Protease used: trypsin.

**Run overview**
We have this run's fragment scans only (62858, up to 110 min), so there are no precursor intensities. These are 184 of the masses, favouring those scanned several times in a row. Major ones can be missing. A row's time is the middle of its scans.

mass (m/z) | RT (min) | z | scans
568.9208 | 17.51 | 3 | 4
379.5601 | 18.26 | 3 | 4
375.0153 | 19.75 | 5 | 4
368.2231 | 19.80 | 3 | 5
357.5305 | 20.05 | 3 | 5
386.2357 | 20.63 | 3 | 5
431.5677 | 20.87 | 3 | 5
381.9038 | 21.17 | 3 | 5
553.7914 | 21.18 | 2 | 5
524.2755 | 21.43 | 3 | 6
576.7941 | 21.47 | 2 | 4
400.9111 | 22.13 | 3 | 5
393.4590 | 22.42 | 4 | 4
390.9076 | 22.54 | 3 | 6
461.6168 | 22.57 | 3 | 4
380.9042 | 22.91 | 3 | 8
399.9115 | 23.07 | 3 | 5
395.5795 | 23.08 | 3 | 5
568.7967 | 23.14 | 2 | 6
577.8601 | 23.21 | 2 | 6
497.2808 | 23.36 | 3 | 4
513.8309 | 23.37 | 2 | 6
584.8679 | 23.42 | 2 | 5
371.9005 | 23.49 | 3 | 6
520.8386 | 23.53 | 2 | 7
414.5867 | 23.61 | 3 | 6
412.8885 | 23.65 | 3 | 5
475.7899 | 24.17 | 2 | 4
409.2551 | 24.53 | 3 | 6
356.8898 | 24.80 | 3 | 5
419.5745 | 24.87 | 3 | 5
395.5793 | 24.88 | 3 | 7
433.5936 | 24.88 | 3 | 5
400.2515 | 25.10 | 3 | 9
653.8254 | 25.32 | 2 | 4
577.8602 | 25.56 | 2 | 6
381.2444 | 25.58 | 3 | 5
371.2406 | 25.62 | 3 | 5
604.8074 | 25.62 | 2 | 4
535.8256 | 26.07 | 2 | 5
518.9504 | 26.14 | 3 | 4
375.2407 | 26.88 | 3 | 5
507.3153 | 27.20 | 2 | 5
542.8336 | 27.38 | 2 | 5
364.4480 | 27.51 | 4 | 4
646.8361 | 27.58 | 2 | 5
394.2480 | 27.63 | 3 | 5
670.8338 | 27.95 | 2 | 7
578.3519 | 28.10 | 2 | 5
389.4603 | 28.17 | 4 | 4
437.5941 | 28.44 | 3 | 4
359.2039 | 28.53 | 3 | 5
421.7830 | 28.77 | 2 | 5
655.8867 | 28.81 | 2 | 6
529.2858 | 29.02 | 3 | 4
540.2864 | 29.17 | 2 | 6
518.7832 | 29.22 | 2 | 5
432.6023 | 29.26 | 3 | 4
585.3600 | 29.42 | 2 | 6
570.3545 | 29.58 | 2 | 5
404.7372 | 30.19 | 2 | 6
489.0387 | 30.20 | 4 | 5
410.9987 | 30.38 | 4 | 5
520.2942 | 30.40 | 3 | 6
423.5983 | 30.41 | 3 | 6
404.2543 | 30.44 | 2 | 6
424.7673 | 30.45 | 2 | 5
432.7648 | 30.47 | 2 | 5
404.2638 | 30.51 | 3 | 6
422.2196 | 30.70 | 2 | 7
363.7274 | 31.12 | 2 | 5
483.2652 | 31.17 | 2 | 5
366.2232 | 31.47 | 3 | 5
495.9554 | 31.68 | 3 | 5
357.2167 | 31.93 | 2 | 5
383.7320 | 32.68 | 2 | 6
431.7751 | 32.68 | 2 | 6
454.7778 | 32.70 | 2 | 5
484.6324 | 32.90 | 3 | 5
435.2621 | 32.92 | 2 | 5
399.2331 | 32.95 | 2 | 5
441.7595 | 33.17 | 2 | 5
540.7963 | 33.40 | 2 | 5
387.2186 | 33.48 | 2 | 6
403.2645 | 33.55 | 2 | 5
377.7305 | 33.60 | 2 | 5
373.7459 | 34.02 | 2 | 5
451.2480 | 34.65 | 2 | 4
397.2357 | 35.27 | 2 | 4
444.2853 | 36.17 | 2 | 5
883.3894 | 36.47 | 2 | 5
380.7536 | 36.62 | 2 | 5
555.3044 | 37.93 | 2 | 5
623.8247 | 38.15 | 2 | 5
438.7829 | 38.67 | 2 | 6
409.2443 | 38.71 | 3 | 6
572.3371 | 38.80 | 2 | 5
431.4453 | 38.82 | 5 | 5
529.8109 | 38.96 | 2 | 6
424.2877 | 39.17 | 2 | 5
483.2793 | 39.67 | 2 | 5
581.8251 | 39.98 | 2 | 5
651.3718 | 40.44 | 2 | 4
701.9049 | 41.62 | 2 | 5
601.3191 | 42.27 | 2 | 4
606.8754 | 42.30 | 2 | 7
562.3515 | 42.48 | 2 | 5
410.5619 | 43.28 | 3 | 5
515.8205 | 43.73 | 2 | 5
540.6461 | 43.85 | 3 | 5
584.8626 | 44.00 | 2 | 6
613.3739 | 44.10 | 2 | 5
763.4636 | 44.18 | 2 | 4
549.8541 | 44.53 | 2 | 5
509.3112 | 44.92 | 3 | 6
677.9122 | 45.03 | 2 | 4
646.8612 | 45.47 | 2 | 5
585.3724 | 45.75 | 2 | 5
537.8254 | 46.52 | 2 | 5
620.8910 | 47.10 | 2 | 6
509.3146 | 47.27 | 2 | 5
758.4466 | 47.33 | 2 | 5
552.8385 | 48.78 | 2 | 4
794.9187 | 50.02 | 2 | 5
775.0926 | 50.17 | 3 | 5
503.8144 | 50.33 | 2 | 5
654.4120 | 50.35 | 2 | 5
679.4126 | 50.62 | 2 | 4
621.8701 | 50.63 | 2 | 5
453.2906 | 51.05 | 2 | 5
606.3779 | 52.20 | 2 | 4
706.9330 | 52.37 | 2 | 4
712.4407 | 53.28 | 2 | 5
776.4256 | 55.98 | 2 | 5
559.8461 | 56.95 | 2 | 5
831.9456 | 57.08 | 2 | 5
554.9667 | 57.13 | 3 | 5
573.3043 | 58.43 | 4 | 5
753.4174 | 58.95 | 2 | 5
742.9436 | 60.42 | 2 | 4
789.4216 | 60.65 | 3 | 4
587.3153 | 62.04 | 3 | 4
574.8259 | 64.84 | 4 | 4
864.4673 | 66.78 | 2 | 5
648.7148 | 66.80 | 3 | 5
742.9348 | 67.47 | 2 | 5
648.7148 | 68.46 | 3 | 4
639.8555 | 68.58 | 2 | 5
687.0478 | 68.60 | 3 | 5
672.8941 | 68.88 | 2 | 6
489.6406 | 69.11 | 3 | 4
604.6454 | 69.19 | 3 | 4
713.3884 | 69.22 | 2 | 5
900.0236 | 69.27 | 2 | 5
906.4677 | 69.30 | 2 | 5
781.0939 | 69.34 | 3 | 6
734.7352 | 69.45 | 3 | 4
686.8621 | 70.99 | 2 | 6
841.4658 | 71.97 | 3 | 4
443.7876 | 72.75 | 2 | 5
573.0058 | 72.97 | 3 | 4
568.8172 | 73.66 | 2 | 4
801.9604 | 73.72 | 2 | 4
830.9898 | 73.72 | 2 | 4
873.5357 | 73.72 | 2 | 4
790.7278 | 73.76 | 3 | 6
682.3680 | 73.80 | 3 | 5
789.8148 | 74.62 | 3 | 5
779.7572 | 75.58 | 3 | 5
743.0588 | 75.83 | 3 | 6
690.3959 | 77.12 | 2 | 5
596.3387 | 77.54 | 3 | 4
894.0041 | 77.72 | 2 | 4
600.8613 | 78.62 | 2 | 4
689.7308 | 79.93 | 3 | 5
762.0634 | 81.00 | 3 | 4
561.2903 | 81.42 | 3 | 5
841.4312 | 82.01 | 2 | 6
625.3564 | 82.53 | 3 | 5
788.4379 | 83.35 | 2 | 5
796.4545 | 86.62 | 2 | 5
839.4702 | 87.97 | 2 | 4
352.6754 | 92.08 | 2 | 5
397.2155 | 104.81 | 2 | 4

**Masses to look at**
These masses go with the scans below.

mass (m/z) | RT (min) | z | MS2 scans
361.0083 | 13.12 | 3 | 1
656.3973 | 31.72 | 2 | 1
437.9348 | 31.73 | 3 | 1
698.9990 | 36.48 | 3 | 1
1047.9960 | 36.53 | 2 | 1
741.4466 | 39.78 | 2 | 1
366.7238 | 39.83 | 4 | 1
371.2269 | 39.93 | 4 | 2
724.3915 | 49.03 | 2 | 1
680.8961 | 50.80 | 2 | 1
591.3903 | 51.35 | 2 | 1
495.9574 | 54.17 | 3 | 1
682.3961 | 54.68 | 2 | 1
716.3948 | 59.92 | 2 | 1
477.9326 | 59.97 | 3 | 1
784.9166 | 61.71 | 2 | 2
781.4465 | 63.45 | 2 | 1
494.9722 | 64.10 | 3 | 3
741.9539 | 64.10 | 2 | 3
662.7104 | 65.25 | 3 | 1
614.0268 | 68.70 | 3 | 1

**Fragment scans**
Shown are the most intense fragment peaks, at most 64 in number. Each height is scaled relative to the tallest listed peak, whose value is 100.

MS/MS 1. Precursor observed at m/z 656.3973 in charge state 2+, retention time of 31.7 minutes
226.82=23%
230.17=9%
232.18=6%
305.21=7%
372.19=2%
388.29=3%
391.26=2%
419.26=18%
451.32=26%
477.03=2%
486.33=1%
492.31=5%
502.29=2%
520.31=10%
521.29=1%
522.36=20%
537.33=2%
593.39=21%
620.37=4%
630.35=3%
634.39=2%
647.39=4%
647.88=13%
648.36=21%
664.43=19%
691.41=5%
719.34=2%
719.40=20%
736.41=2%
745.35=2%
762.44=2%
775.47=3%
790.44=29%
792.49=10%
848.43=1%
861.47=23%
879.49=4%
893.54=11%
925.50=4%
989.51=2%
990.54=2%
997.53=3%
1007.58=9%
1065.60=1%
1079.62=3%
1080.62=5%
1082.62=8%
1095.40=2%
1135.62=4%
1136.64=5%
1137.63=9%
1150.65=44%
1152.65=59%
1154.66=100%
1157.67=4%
Fragment ions: 451.32 y1, 522.36 y2, 593.39 y3, 664.43 y4, 792.49 y5, 893.54 y6, 419.26 b1, 520.31 b2, 648.36 b3, 719.40 b4, 790.44 b5, 861.47 b6, 775.47 y5-NH3, 502.29 b2-H2O, 630.35 b3-H2O, 391.26 a1, 492.31 a2, 620.37 a3, 691.41 a4, 762.44 a5, 647.39 parent-H2O++, 647.88 parent-NH3++, 372.19 int TQAA, 305.21 whole tag
Best hit: (+304.21)-NTQAAAK(+304.21)
Match confidence: 99%

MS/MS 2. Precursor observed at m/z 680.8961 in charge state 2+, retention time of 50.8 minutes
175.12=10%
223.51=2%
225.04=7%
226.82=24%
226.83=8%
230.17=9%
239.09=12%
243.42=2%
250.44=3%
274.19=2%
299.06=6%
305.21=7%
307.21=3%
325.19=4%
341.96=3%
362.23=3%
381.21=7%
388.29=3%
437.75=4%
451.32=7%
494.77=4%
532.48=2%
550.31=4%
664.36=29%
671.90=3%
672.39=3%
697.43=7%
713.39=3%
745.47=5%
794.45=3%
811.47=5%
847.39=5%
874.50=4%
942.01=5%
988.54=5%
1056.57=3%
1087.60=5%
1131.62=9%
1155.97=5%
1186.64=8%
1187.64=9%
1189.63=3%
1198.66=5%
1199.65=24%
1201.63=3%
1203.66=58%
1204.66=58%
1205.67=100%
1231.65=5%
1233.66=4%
Fragment ions: 175.12 y1, 274.19 y2, 697.43 y6, 811.47 y7, 362.23 b1, 550.31 b3, 664.36 b4, 874.50 b6, 988.54 b7, 1087.60 b8, 794.45 y7-NH3, 671.90 parent-H2O++, 672.39 parent-NH3++, 305.21 whole tag
Best hit: (+304.21)-GSTNPINVVR
Match confidence: 99%

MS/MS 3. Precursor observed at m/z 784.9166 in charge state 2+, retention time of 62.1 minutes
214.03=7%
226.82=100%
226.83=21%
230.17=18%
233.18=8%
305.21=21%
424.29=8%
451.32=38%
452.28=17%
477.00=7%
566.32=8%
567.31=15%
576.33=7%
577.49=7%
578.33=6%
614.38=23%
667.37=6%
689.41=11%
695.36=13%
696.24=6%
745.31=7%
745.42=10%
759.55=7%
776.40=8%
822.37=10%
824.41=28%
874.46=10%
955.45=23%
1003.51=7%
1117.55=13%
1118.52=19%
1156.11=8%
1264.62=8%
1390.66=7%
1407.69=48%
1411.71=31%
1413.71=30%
Fragment ions: 451.32 y1, 614.38 y2, 745.42 y3, 874.46 y4, 1003.51 y5, 1117.55 y6, 452.28 b1, 566.32 b2, 695.36 b3, 824.41 b4, 955.45 b5, 1118.52 b6, 424.29 a1, 667.37 a3, 776.40 parent-NH3++, 305.21 whole tag
Best hit: (+304.21)-FNQ(+0.98)EMYK(+304.21)
Match confidence: 80%
Alternative assignments: (+304.21)-FN(+0.98)QEMYK(+304.21) [15%]
Same sequence; the site is what is uncertain.

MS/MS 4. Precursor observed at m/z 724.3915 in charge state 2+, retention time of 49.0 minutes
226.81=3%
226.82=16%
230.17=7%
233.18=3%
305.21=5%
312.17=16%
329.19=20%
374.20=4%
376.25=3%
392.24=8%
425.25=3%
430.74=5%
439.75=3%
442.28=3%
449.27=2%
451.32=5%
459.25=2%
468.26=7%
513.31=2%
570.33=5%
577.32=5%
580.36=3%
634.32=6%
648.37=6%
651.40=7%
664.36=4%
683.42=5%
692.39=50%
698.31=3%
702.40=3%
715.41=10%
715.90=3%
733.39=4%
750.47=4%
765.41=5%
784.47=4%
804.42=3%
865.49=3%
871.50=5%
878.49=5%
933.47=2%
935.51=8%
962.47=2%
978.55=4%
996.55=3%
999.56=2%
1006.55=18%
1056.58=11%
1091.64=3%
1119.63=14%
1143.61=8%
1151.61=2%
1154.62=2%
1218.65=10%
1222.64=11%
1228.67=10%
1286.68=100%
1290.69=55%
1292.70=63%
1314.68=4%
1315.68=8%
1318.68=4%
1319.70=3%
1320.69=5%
Fragment ions: 451.32 y1, 580.36 y2, 651.40 y3, 750.47 y4, 865.49 y5, 698.31 b3, 634.32 b3-CH4SO, 733.39 b4-CH4SO, 804.42 b5-CH4SO, 933.47 b6-CH4SO, 692.39 parent-CH4SO++, 305.21 whole tag
Best hit: (+304.21)-M(+15.99)MDVAEK(+304.21)
Match confidence: 85%
Alternative assignments: none of these [15%]
Probably mixed in: (+304.21)-SGQSTLGALPGR/2 at m/z 724.41, with 329.19 y3, 442.28 y4, 449.27 b2, 513.31 y5, 570.33 y6, 577.32 b3, 664.36 b4, 683.42 y7, 765.41 b5, 784.47 y8, 871.50 y9, 878.49 b6, 935.51 b7, 999.56 y10, 1006.55 b8, 1056.58 y11, 1119.63 b9

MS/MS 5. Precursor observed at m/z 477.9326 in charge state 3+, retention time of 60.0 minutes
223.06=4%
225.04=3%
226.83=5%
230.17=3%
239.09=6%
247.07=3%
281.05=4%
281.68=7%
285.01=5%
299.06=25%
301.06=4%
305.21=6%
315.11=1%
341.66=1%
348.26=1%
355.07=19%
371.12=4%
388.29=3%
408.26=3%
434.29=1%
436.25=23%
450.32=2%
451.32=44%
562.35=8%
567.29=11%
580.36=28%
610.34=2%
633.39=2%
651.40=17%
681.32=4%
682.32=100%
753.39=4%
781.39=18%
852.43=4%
Compared with scan 4, this peptide measures about 15.99 Da lighter. Shared peaks include scan 4's y1, y2 and y3. Shifted by that mass: that scan's b3 to 682.32.
Fragment ions: 451.32 y1, 580.36 y2, 651.40 y3, 436.25 b1, 567.29 b2, 682.32 b3, 781.39 b4, 852.43 b5, 434.29 y1-NH3, 562.35 y2-H2O, 281.68 y2-H2O++, 633.39 y3-H2O, 408.26 a1, 753.39 a4, 247.07 int MD, 305.21 whole tag
Best hit: (+304.21)-MMDVAEK(+304.21)
Match confidence: 99%

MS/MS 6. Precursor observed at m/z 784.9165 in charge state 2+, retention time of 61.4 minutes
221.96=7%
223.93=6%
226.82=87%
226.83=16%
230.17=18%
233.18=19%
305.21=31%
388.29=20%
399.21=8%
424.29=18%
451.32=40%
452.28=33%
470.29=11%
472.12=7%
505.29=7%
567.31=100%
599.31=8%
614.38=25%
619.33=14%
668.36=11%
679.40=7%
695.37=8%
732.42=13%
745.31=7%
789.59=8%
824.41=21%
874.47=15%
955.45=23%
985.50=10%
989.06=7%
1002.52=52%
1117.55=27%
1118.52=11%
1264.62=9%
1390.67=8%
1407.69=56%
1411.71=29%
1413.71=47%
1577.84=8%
Fragment ions: 451.32 y1, 614.38 y2, 874.47 y4, 1002.52 y5, 1117.55 y6, 452.28 b1, 567.31 b2, 695.37 b3, 824.41 b4, 955.45 b5, 1118.52 b6, 985.50 y5-NH3, 424.29 a1, 305.21 whole tag
Best hit: (+304.21)-FN(+0.98)QEMYK(+304.21)
Match confidence: 99%

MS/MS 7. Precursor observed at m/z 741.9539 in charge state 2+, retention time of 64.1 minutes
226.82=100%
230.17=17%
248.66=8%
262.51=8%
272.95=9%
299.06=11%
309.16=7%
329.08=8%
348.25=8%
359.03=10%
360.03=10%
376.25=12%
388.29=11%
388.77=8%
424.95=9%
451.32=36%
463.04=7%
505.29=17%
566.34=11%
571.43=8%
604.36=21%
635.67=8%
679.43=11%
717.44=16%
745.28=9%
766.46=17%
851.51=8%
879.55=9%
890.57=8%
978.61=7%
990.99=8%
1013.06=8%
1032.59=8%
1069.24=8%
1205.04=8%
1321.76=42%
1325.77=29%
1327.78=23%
Fragment ions: 451.32 y1, 566.34 y2, 679.43 y3, 766.46 y4, 879.55 y5, 978.61 y6, 376.25 b1, 505.29 b2, 604.36 b3, 717.44 b4, 1032.59 b7, 348.25 a1
Best hit: (+304.21)-AEVISIDK(+304.21)
Match confidence: 99%

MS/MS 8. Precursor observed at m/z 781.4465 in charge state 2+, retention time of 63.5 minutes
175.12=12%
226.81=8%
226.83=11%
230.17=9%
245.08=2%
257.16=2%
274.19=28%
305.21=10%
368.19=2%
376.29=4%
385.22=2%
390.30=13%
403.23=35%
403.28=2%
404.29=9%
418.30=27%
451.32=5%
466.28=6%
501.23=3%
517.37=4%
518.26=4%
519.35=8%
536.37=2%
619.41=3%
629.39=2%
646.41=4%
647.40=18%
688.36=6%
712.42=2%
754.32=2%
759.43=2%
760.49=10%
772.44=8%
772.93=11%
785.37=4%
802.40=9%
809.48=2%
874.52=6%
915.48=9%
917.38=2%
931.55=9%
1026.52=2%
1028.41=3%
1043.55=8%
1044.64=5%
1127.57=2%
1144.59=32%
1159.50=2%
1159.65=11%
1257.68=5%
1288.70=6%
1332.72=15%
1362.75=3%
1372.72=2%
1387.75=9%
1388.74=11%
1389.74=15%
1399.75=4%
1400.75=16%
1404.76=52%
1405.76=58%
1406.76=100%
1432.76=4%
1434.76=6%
Fragment ions: 175.12 y1, 274.19 y2, 403.23 y3, 518.26 y4, 688.36 y6, 802.40 y7, 915.48 y8, 1043.55 y9, 1144.59 y10, 418.30 b1, 519.35 b2, 647.40 b3, 760.49 b4, 874.52 b5, 931.55 b6, 1044.64 b7, 1159.65 b8, 1288.70 b9, 257.16 y2-NH3, 385.22 y3-H2O, 501.23 y4-NH3, 785.37 y7-NH3, 1026.52 y9-NH3, 1127.57 y10-NH3, 629.39 b3-H2O, 390.30 a1, 619.41 a3, 772.44 parent-H2O++, 772.93 parent-NH3++, 245.08 int DE, 305.21 whole tag
Best hit: (+304.21)-ITQINGIDEVR
Match confidence: 99%

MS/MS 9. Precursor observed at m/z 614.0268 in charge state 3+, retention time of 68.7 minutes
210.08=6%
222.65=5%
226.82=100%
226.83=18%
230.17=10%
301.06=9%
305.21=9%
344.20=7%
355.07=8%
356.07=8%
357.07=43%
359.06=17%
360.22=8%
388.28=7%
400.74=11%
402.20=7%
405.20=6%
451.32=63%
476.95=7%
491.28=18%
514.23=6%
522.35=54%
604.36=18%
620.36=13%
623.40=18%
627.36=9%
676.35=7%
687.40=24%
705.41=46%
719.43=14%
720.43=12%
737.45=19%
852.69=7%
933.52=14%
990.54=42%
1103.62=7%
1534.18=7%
Fragment ions: 451.32 y1, 522.35 y2, 623.40 y3, 737.45 y4, 491.28 b2, 604.36 b3, 705.41 b4, 933.52 b6, 990.54 b7, 1103.62 b8, 719.43 y4-H2O, 720.43 y4-NH3, 360.22 y4-H2O++, 687.40 b4-H2O, 305.21 whole tag
Best hit: (+304.21)-GELTLDGINTAK(+304.21)
Match confidence: 99%

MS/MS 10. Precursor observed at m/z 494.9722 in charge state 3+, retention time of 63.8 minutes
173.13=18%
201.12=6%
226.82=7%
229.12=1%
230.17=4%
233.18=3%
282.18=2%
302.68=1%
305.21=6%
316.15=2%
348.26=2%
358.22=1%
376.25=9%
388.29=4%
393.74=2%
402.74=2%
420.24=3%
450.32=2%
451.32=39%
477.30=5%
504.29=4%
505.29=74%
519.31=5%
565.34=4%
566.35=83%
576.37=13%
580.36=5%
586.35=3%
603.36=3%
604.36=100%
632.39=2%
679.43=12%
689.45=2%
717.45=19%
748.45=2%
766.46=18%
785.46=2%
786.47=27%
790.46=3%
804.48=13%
Same neutral mass as scan 7, in a different charge state and at about the same time. Recurring here: scan 7's b1, b2, b3, b4, y1, y2, y3 and y4.
Fragment ions: 451.32 y1, 566.35 y2, 679.43 y3, 766.46 y4, 376.25 b1, 505.29 b2, 604.36 b3, 717.45 b4, 804.48 b5, 748.45 y4-H2O, 586.35 b3-H2O, 786.47 b5-H2O, 348.26 a1, 477.30 a2, 576.37 a3, 689.45 a4, 173.13 int IS-CO, 201.12 int IS, 229.12 int EV, 316.15 int SID, 305.21 whole tag
Best hit: (+304.21)-AEVISIDK(+304.21)
Match confidence: 99%

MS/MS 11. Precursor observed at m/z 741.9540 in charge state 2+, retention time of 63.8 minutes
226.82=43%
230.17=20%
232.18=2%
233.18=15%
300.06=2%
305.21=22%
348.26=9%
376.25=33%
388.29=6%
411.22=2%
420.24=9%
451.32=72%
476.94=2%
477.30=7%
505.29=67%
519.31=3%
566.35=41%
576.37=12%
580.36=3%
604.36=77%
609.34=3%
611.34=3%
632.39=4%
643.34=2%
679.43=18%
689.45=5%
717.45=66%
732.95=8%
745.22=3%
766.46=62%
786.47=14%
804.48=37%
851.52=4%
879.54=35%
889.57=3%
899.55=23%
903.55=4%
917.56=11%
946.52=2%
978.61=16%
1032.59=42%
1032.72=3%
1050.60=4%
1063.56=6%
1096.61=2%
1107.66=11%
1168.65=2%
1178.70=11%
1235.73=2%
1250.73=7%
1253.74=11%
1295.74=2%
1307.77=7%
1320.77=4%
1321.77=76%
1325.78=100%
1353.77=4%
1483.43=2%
The same precursor as scan 7 and at about the same time. Recurring here: that scan's b4, b7, y1, y2, y3, y4, y5 and y6.
Fragment ions: 451.32 y1, 566.35 y2, 679.43 y3, 766.46 y4, 879.54 y5, 978.61 y6, 1107.66 y7, 376.25 b1, 505.29 b2, 604.36 b3, 717.45 b4, 804.48 b5, 917.56 b6, 1032.59 b7, 786.47 b5-H2O, 899.55 b6-H2O, 348.26 a1, 477.30 a2, 576.37 a3, 689.45 a4, 889.57 a6, 732.95 parent-H2O++, 305.21 whole tag
Best hit: (+304.21)-AEVISIDK(+304.21)
Match confidence: 99%

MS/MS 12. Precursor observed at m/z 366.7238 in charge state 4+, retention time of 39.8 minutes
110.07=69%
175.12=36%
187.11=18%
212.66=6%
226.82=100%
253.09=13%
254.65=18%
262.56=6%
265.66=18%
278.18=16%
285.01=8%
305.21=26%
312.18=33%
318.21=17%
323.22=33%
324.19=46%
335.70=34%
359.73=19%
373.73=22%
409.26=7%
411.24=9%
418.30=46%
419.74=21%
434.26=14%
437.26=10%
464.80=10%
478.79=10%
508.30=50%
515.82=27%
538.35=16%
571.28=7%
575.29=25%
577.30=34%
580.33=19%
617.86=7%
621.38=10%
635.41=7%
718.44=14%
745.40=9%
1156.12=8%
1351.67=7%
Fragment ions: 175.12 y1, 508.30 y4, 254.65 y4++, 621.38 y5, 718.44 y6, 409.26 y7++, 515.82 y9++, 434.26 b1, 324.19 b3++, 373.73 b4++, 478.79 b6++, 580.33 b8-NH3++, 110.07 imm(H), 305.21 whole tag
Best hit: (+304.21)-EGRVPLHT(-18.01)LR
Match confidence: 85%
Alternative assignments: none of these [15%]

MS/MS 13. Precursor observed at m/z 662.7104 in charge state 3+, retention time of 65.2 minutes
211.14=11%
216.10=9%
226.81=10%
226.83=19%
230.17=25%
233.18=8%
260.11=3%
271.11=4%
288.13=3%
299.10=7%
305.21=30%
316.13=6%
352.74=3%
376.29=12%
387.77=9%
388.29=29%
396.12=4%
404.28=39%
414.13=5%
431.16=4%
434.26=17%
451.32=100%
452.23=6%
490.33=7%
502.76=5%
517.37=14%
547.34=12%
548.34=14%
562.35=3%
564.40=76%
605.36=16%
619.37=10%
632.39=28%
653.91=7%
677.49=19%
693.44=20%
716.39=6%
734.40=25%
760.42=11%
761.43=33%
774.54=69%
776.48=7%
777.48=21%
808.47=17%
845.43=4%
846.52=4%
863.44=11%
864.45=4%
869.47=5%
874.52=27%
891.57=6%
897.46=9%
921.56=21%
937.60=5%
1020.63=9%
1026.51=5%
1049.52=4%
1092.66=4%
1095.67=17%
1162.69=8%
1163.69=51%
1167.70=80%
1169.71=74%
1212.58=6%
Fragment ions: 451.32 y1, 564.40 y2, 677.49 y3, 774.54 y4, 387.77 y4++, 937.60 y5, 316.13 b2, 431.16 b3, 1049.52 b6, 1212.58 b7, 452.23 b5-NH3++, 288.13 a2, 605.36 int DGK(+304.21), 619.37 int GK(+304.21)E, 734.40 int EDGK(+304.21), 305.21 whole tag
Best hit: WEDGK(+304.21)EYPLIK(+304.21)
Match confidence: 99%

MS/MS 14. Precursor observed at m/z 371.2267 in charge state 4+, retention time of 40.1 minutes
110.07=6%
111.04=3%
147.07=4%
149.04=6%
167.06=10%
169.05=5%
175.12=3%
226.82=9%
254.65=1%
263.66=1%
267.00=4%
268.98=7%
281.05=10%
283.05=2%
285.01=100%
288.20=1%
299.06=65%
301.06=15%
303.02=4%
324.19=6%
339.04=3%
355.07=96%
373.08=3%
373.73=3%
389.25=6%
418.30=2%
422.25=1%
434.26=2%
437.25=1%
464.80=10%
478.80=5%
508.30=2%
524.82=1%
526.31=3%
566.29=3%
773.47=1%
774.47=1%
Compared with scan 12, the neutral mass is about 18.01 Da heavier. Shared peaks include scan 12's b1, b3++, b4++, b6++ and y1. Shifted by that mass, divided by the ion's charge: that scan's y4 to 526.31, y4++ to 263.66, y9++ to 524.82.
Fragment ions: 175.12 y1, 288.20 y2, 389.25 y3, 526.31 y4, 263.66 y4++, 524.82 y9++, 434.26 b1, 324.19 b3++, 373.73 b4++, 422.25 b5++, 478.80 b6++, 508.30 y4-H2O, 254.65 y4-H2O++, 110.07 imm(H)
Best hit: (+304.21)-EGRVPLHTLR
Match confidence: 90%

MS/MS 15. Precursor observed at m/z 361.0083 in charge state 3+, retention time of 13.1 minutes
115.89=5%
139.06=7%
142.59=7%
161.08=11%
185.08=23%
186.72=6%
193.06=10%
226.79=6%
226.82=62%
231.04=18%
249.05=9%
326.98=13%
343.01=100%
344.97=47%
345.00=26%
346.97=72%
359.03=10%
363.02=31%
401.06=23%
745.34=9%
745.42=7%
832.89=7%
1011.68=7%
Fragment ions: none
Best hit: no peptide assigned

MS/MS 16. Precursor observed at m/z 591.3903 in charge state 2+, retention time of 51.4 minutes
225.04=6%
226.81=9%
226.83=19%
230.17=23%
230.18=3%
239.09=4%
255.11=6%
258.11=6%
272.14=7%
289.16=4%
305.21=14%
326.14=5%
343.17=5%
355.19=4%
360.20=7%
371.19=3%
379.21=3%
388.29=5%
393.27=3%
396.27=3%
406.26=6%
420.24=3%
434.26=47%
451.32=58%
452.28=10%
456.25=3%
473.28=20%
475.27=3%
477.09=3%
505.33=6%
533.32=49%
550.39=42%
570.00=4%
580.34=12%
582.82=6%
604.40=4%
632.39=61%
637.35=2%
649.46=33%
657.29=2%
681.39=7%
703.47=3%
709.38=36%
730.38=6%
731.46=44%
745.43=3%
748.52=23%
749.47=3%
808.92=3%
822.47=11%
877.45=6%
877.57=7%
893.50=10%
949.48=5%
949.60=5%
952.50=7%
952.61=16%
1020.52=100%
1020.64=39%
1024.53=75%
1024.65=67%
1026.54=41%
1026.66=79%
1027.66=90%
Fragment ions: none
Best hit: not identified
Part of the spectrum fits: (+304.21)-FQEIANR/2 at m/z 591.33, with 289.16 y2, 360.20 y3, 473.28 y4, 580.34 b2, 709.38 b3, 730.38 y6, 822.47 b4, 893.50 b5

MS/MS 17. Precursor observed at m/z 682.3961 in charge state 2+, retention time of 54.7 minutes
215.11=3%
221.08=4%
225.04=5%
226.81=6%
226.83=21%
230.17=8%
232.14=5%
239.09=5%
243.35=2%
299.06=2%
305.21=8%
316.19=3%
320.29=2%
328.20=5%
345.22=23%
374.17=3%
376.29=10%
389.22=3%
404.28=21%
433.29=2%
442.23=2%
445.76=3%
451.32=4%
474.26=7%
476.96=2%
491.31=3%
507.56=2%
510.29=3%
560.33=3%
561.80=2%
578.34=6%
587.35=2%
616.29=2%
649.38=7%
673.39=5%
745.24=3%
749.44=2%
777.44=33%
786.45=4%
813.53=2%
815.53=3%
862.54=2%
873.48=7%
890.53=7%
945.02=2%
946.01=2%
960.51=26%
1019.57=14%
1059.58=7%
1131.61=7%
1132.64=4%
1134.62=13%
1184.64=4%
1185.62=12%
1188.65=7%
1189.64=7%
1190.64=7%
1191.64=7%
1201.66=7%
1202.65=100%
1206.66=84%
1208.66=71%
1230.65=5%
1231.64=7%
Fragment ions: 232.14 y2, 345.22 y3, 474.26 y4, 587.35 y5, 786.45 y7, 873.48 y8, 960.51 y9, 404.28 b1, 491.31 b2, 578.34 b3, 649.38 b4, 777.44 b5, 890.53 b6, 1019.57 b7, 1132.64 b8, 215.11 y2-NH3, 328.20 y3-NH3, 560.33 b3-H2O, 376.29 a1, 749.44 a5, 673.39 parent-H2O++, 374.17 int SSAQ, 442.23 int AQIE, 305.21 whole tag
Best hit: (+304.21)-VSSAQIELGR
Match confidence: 99%

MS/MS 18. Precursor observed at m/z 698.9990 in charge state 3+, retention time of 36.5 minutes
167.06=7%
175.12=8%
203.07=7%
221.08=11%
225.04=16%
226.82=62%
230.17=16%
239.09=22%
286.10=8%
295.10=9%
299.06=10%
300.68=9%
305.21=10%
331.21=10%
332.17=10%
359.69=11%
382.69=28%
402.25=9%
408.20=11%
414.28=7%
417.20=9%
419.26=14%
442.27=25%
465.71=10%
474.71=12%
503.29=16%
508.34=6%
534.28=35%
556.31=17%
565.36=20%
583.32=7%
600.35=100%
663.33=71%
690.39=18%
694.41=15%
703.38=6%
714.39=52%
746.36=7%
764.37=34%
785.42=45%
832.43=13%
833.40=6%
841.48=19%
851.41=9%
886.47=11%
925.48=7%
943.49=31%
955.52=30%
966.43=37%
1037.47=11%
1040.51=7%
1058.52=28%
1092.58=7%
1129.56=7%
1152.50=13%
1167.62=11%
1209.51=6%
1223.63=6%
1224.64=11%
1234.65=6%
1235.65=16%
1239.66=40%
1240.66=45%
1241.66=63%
Fragment ions: 175.12 y1, 331.21 y3, 402.25 y4, 503.29 y5, 600.35 y6, 300.68 y6++, 714.39 y7, 785.42 y8, 886.47 y9, 943.49 y10, 1058.52 y11, 1129.56 y12, 419.26 b1, 534.28 b2, 663.33 b3, 764.37 b4, 851.41 b5, 966.43 b6, 1037.47 b7, 1152.50 b8, 1209.51 b9, 583.32 y6-NH3, 925.48 y10-H2O, 1040.51 y11-H2O, 746.36 b4-H2O, 833.40 b5-H2O, 203.07 int SD, 305.21 whole tag
Best hit: (+304.21)-NDETSDADGTANPTAGVR
Match confidence: 99%
Probably mixed in: (+304.21)-HNFEGGK(+304.21)/2 at m/z 698.89, with 508.34 y2, 556.31 b2, 565.36 y3, 694.41 y4, 703.38 b3, 832.43 b4, 841.48 y5, 955.52 y6

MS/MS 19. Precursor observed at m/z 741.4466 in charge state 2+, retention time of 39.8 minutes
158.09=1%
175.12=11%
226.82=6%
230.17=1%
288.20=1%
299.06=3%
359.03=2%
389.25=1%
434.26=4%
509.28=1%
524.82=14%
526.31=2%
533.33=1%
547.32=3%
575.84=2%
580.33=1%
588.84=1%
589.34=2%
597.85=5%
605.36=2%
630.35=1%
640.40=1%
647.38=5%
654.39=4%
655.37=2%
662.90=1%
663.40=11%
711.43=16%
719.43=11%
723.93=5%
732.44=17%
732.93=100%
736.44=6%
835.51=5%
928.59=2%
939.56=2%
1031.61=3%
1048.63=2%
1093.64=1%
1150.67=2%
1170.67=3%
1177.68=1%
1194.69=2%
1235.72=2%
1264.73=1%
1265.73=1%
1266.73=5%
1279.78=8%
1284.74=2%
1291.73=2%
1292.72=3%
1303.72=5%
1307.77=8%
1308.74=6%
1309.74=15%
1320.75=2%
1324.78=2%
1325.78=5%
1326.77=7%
The same neutral mass as scan 14, at another charge and at about the same time. Shared peaks include scan 14's b1, y1, y2, y3, y4 and y9++.
Fragment ions: 175.12 y1, 288.20 y2, 389.25 y3, 526.31 y4, 736.44 y6, 835.51 y7, 1048.63 y9, 524.82 y9++, 434.26 b1, 647.38 b3, 1093.64 b7, 547.32 b7++, 1194.69 b8, 597.85 b8++, 1307.77 b9, 654.39 b9++, 158.09 y1-NH3, 509.28 y4-NH3, 1031.61 y9-NH3, 630.35 b3-NH3, 939.56 b6-NH3, 588.84 b8-H2O++, 589.34 b8-NH3++, 1279.78 a9, 732.44 parent-H2O++, 732.93 parent-NH3++
Best hit: (+304.21)-EGRVPLHTLR
Match confidence: 99%

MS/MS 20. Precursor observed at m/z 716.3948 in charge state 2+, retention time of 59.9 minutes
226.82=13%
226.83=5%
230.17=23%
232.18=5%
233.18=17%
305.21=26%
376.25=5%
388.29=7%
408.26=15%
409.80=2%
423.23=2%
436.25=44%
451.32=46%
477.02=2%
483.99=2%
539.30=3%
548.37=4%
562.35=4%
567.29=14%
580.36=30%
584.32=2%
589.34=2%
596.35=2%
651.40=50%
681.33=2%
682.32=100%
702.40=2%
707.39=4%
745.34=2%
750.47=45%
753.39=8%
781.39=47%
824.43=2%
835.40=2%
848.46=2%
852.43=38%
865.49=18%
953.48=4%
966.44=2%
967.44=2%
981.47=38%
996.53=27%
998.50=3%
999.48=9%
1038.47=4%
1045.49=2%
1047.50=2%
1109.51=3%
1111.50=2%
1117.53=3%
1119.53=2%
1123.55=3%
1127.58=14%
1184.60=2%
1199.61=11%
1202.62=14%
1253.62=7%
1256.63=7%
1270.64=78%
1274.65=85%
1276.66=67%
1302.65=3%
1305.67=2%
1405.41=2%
Same neutral mass as scan 5, in a different charge state and at about the same time. Recurring here: scan 5's b1, b2, b3, b4, b5, y1, y2 and y3.
Fragment ions: 451.32 y1, 580.36 y2, 651.40 y3, 750.47 y4, 865.49 y5, 996.53 y6, 436.25 b1, 567.29 b2, 682.32 b3, 781.39 b4, 852.43 b5, 981.47 b6, 562.35 y2-H2O, 848.46 y5-NH3, 408.26 a1, 539.30 a2, 753.39 a4, 824.43 a5, 953.48 a6, 707.39 parent-H2O++, 305.21 whole tag
Best hit: (+304.21)-MMDVAEK(+304.21)
Match confidence: 99%

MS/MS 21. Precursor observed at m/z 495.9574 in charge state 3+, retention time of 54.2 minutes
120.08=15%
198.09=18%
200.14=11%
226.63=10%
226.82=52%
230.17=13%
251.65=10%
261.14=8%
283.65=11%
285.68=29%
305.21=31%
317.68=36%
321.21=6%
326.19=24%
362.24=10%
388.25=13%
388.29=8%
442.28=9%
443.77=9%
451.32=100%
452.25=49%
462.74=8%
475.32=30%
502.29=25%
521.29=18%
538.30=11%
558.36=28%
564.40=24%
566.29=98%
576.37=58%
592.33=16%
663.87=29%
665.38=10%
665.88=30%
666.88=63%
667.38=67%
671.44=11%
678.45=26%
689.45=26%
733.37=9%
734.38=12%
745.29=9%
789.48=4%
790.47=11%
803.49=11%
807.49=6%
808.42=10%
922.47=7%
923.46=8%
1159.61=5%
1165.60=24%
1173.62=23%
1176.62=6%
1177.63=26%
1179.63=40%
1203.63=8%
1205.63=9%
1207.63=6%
Fragment ions: 451.32 y1, 564.40 y2, 678.45 y3, 807.49 y4, 452.25 b1, 566.29 b2, 808.42 b4, 922.47 b5, 789.48 y4-H2O, 790.47 y4-NH3, 502.29 b2-CH4SO, 538.30 a2, 305.21 whole tag, 923.46 b5 iso1
Best hit: (+304.21)-M(+15.99)NIENLK(+304.21)
Match confidence: 95%

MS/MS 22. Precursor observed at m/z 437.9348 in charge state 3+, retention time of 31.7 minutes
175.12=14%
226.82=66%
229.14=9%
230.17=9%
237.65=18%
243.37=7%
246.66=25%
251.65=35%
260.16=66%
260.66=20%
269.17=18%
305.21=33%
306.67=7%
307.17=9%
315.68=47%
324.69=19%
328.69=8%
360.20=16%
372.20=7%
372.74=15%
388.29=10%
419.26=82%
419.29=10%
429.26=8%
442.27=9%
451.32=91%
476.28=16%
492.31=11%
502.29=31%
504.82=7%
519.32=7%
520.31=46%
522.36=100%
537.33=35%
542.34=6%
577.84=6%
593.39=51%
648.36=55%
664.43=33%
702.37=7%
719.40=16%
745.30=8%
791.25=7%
Same neutral mass as scan 1, in a different charge state and at about the same time. Recurring here: that scan's b1, b2, b3, b4, y1, y2, y3 and y4.
Fragment ions: 451.32 y1, 522.36 y2, 593.39 y3, 664.43 y4, 419.26 b1, 520.31 b2, 648.36 b3, 719.40 b4, 502.29 b2-H2O, 702.37 b4-NH3, 492.31 a2, 305.21 whole tag
Best hit: (+304.21)-NTQAAAK(+304.21)
Match confidence: 99%

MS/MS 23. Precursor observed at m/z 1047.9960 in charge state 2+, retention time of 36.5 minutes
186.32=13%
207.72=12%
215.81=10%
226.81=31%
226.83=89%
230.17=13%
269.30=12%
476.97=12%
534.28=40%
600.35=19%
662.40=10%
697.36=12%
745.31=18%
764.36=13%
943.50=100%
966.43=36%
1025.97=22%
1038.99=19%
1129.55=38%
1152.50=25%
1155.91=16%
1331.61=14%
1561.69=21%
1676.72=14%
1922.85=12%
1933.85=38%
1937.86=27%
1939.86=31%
Same neutral mass as scan 18, in a different charge state and at about the same time. The peaks in common include that scan's b2, b4, b6, b8, y6, y10 and y12.
Fragment ions: 600.35 y6, 943.50 y10, 1129.55 y12, 1331.61 y14, 1561.69 y16, 1676.72 y17, 534.28 b2, 764.36 b4, 966.43 b6, 1152.50 b8, 697.36 y7-NH3, 1038.99 parent-H2O++
Best hit: (+304.21)-NDETSDADGTANPTAGVR
Match confidence: 90%

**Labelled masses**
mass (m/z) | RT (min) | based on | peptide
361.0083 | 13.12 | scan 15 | unknown
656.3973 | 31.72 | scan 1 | (+304.21)-NTQAAAK(+304.21)
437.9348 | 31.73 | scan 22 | (+304.21)-NTQAAAK(+304.21)
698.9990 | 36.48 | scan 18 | (+304.21)-NDETSDADGTANPTAGVR
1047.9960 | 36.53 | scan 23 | (+304.21)-NDETSDADGTANPTAGVR
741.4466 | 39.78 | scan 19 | (+304.21)-EGRVPLHTLR
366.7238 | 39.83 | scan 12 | (+304.21)-EGRVPLHT(-18.01)LR
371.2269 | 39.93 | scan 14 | (+304.21)-EGRVPLHTLR
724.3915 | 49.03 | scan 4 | (+304.21)-M(+15.99)MDVAEK(+304.21)
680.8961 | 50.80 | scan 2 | (+304.21)-GSTNPINVVR
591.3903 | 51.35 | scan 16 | unknown
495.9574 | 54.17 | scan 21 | (+304.21)-M(+15.99)NIENLK(+304.21)
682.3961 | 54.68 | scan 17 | (+304.21)-VSSAQIELGR
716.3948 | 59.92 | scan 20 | (+304.21)-MMDVAEK(+304.21)
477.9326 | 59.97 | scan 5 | (+304.21)-MMDVAEK(+304.21)
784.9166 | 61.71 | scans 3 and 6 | (+304.21)-FN(+0.98)QEMYK(+304.21)
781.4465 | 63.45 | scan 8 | (+304.21)-ITQINGIDEVR
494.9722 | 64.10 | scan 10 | (+304.21)-AEVISIDK(+304.21)
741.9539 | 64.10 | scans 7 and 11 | (+304.21)-AEVISIDK(+304.21)
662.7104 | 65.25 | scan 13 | WEDGK(+304.21)EYPLIK(+304.21)
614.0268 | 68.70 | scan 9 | (+304.21)-GELTLDGINTAK(+304.21)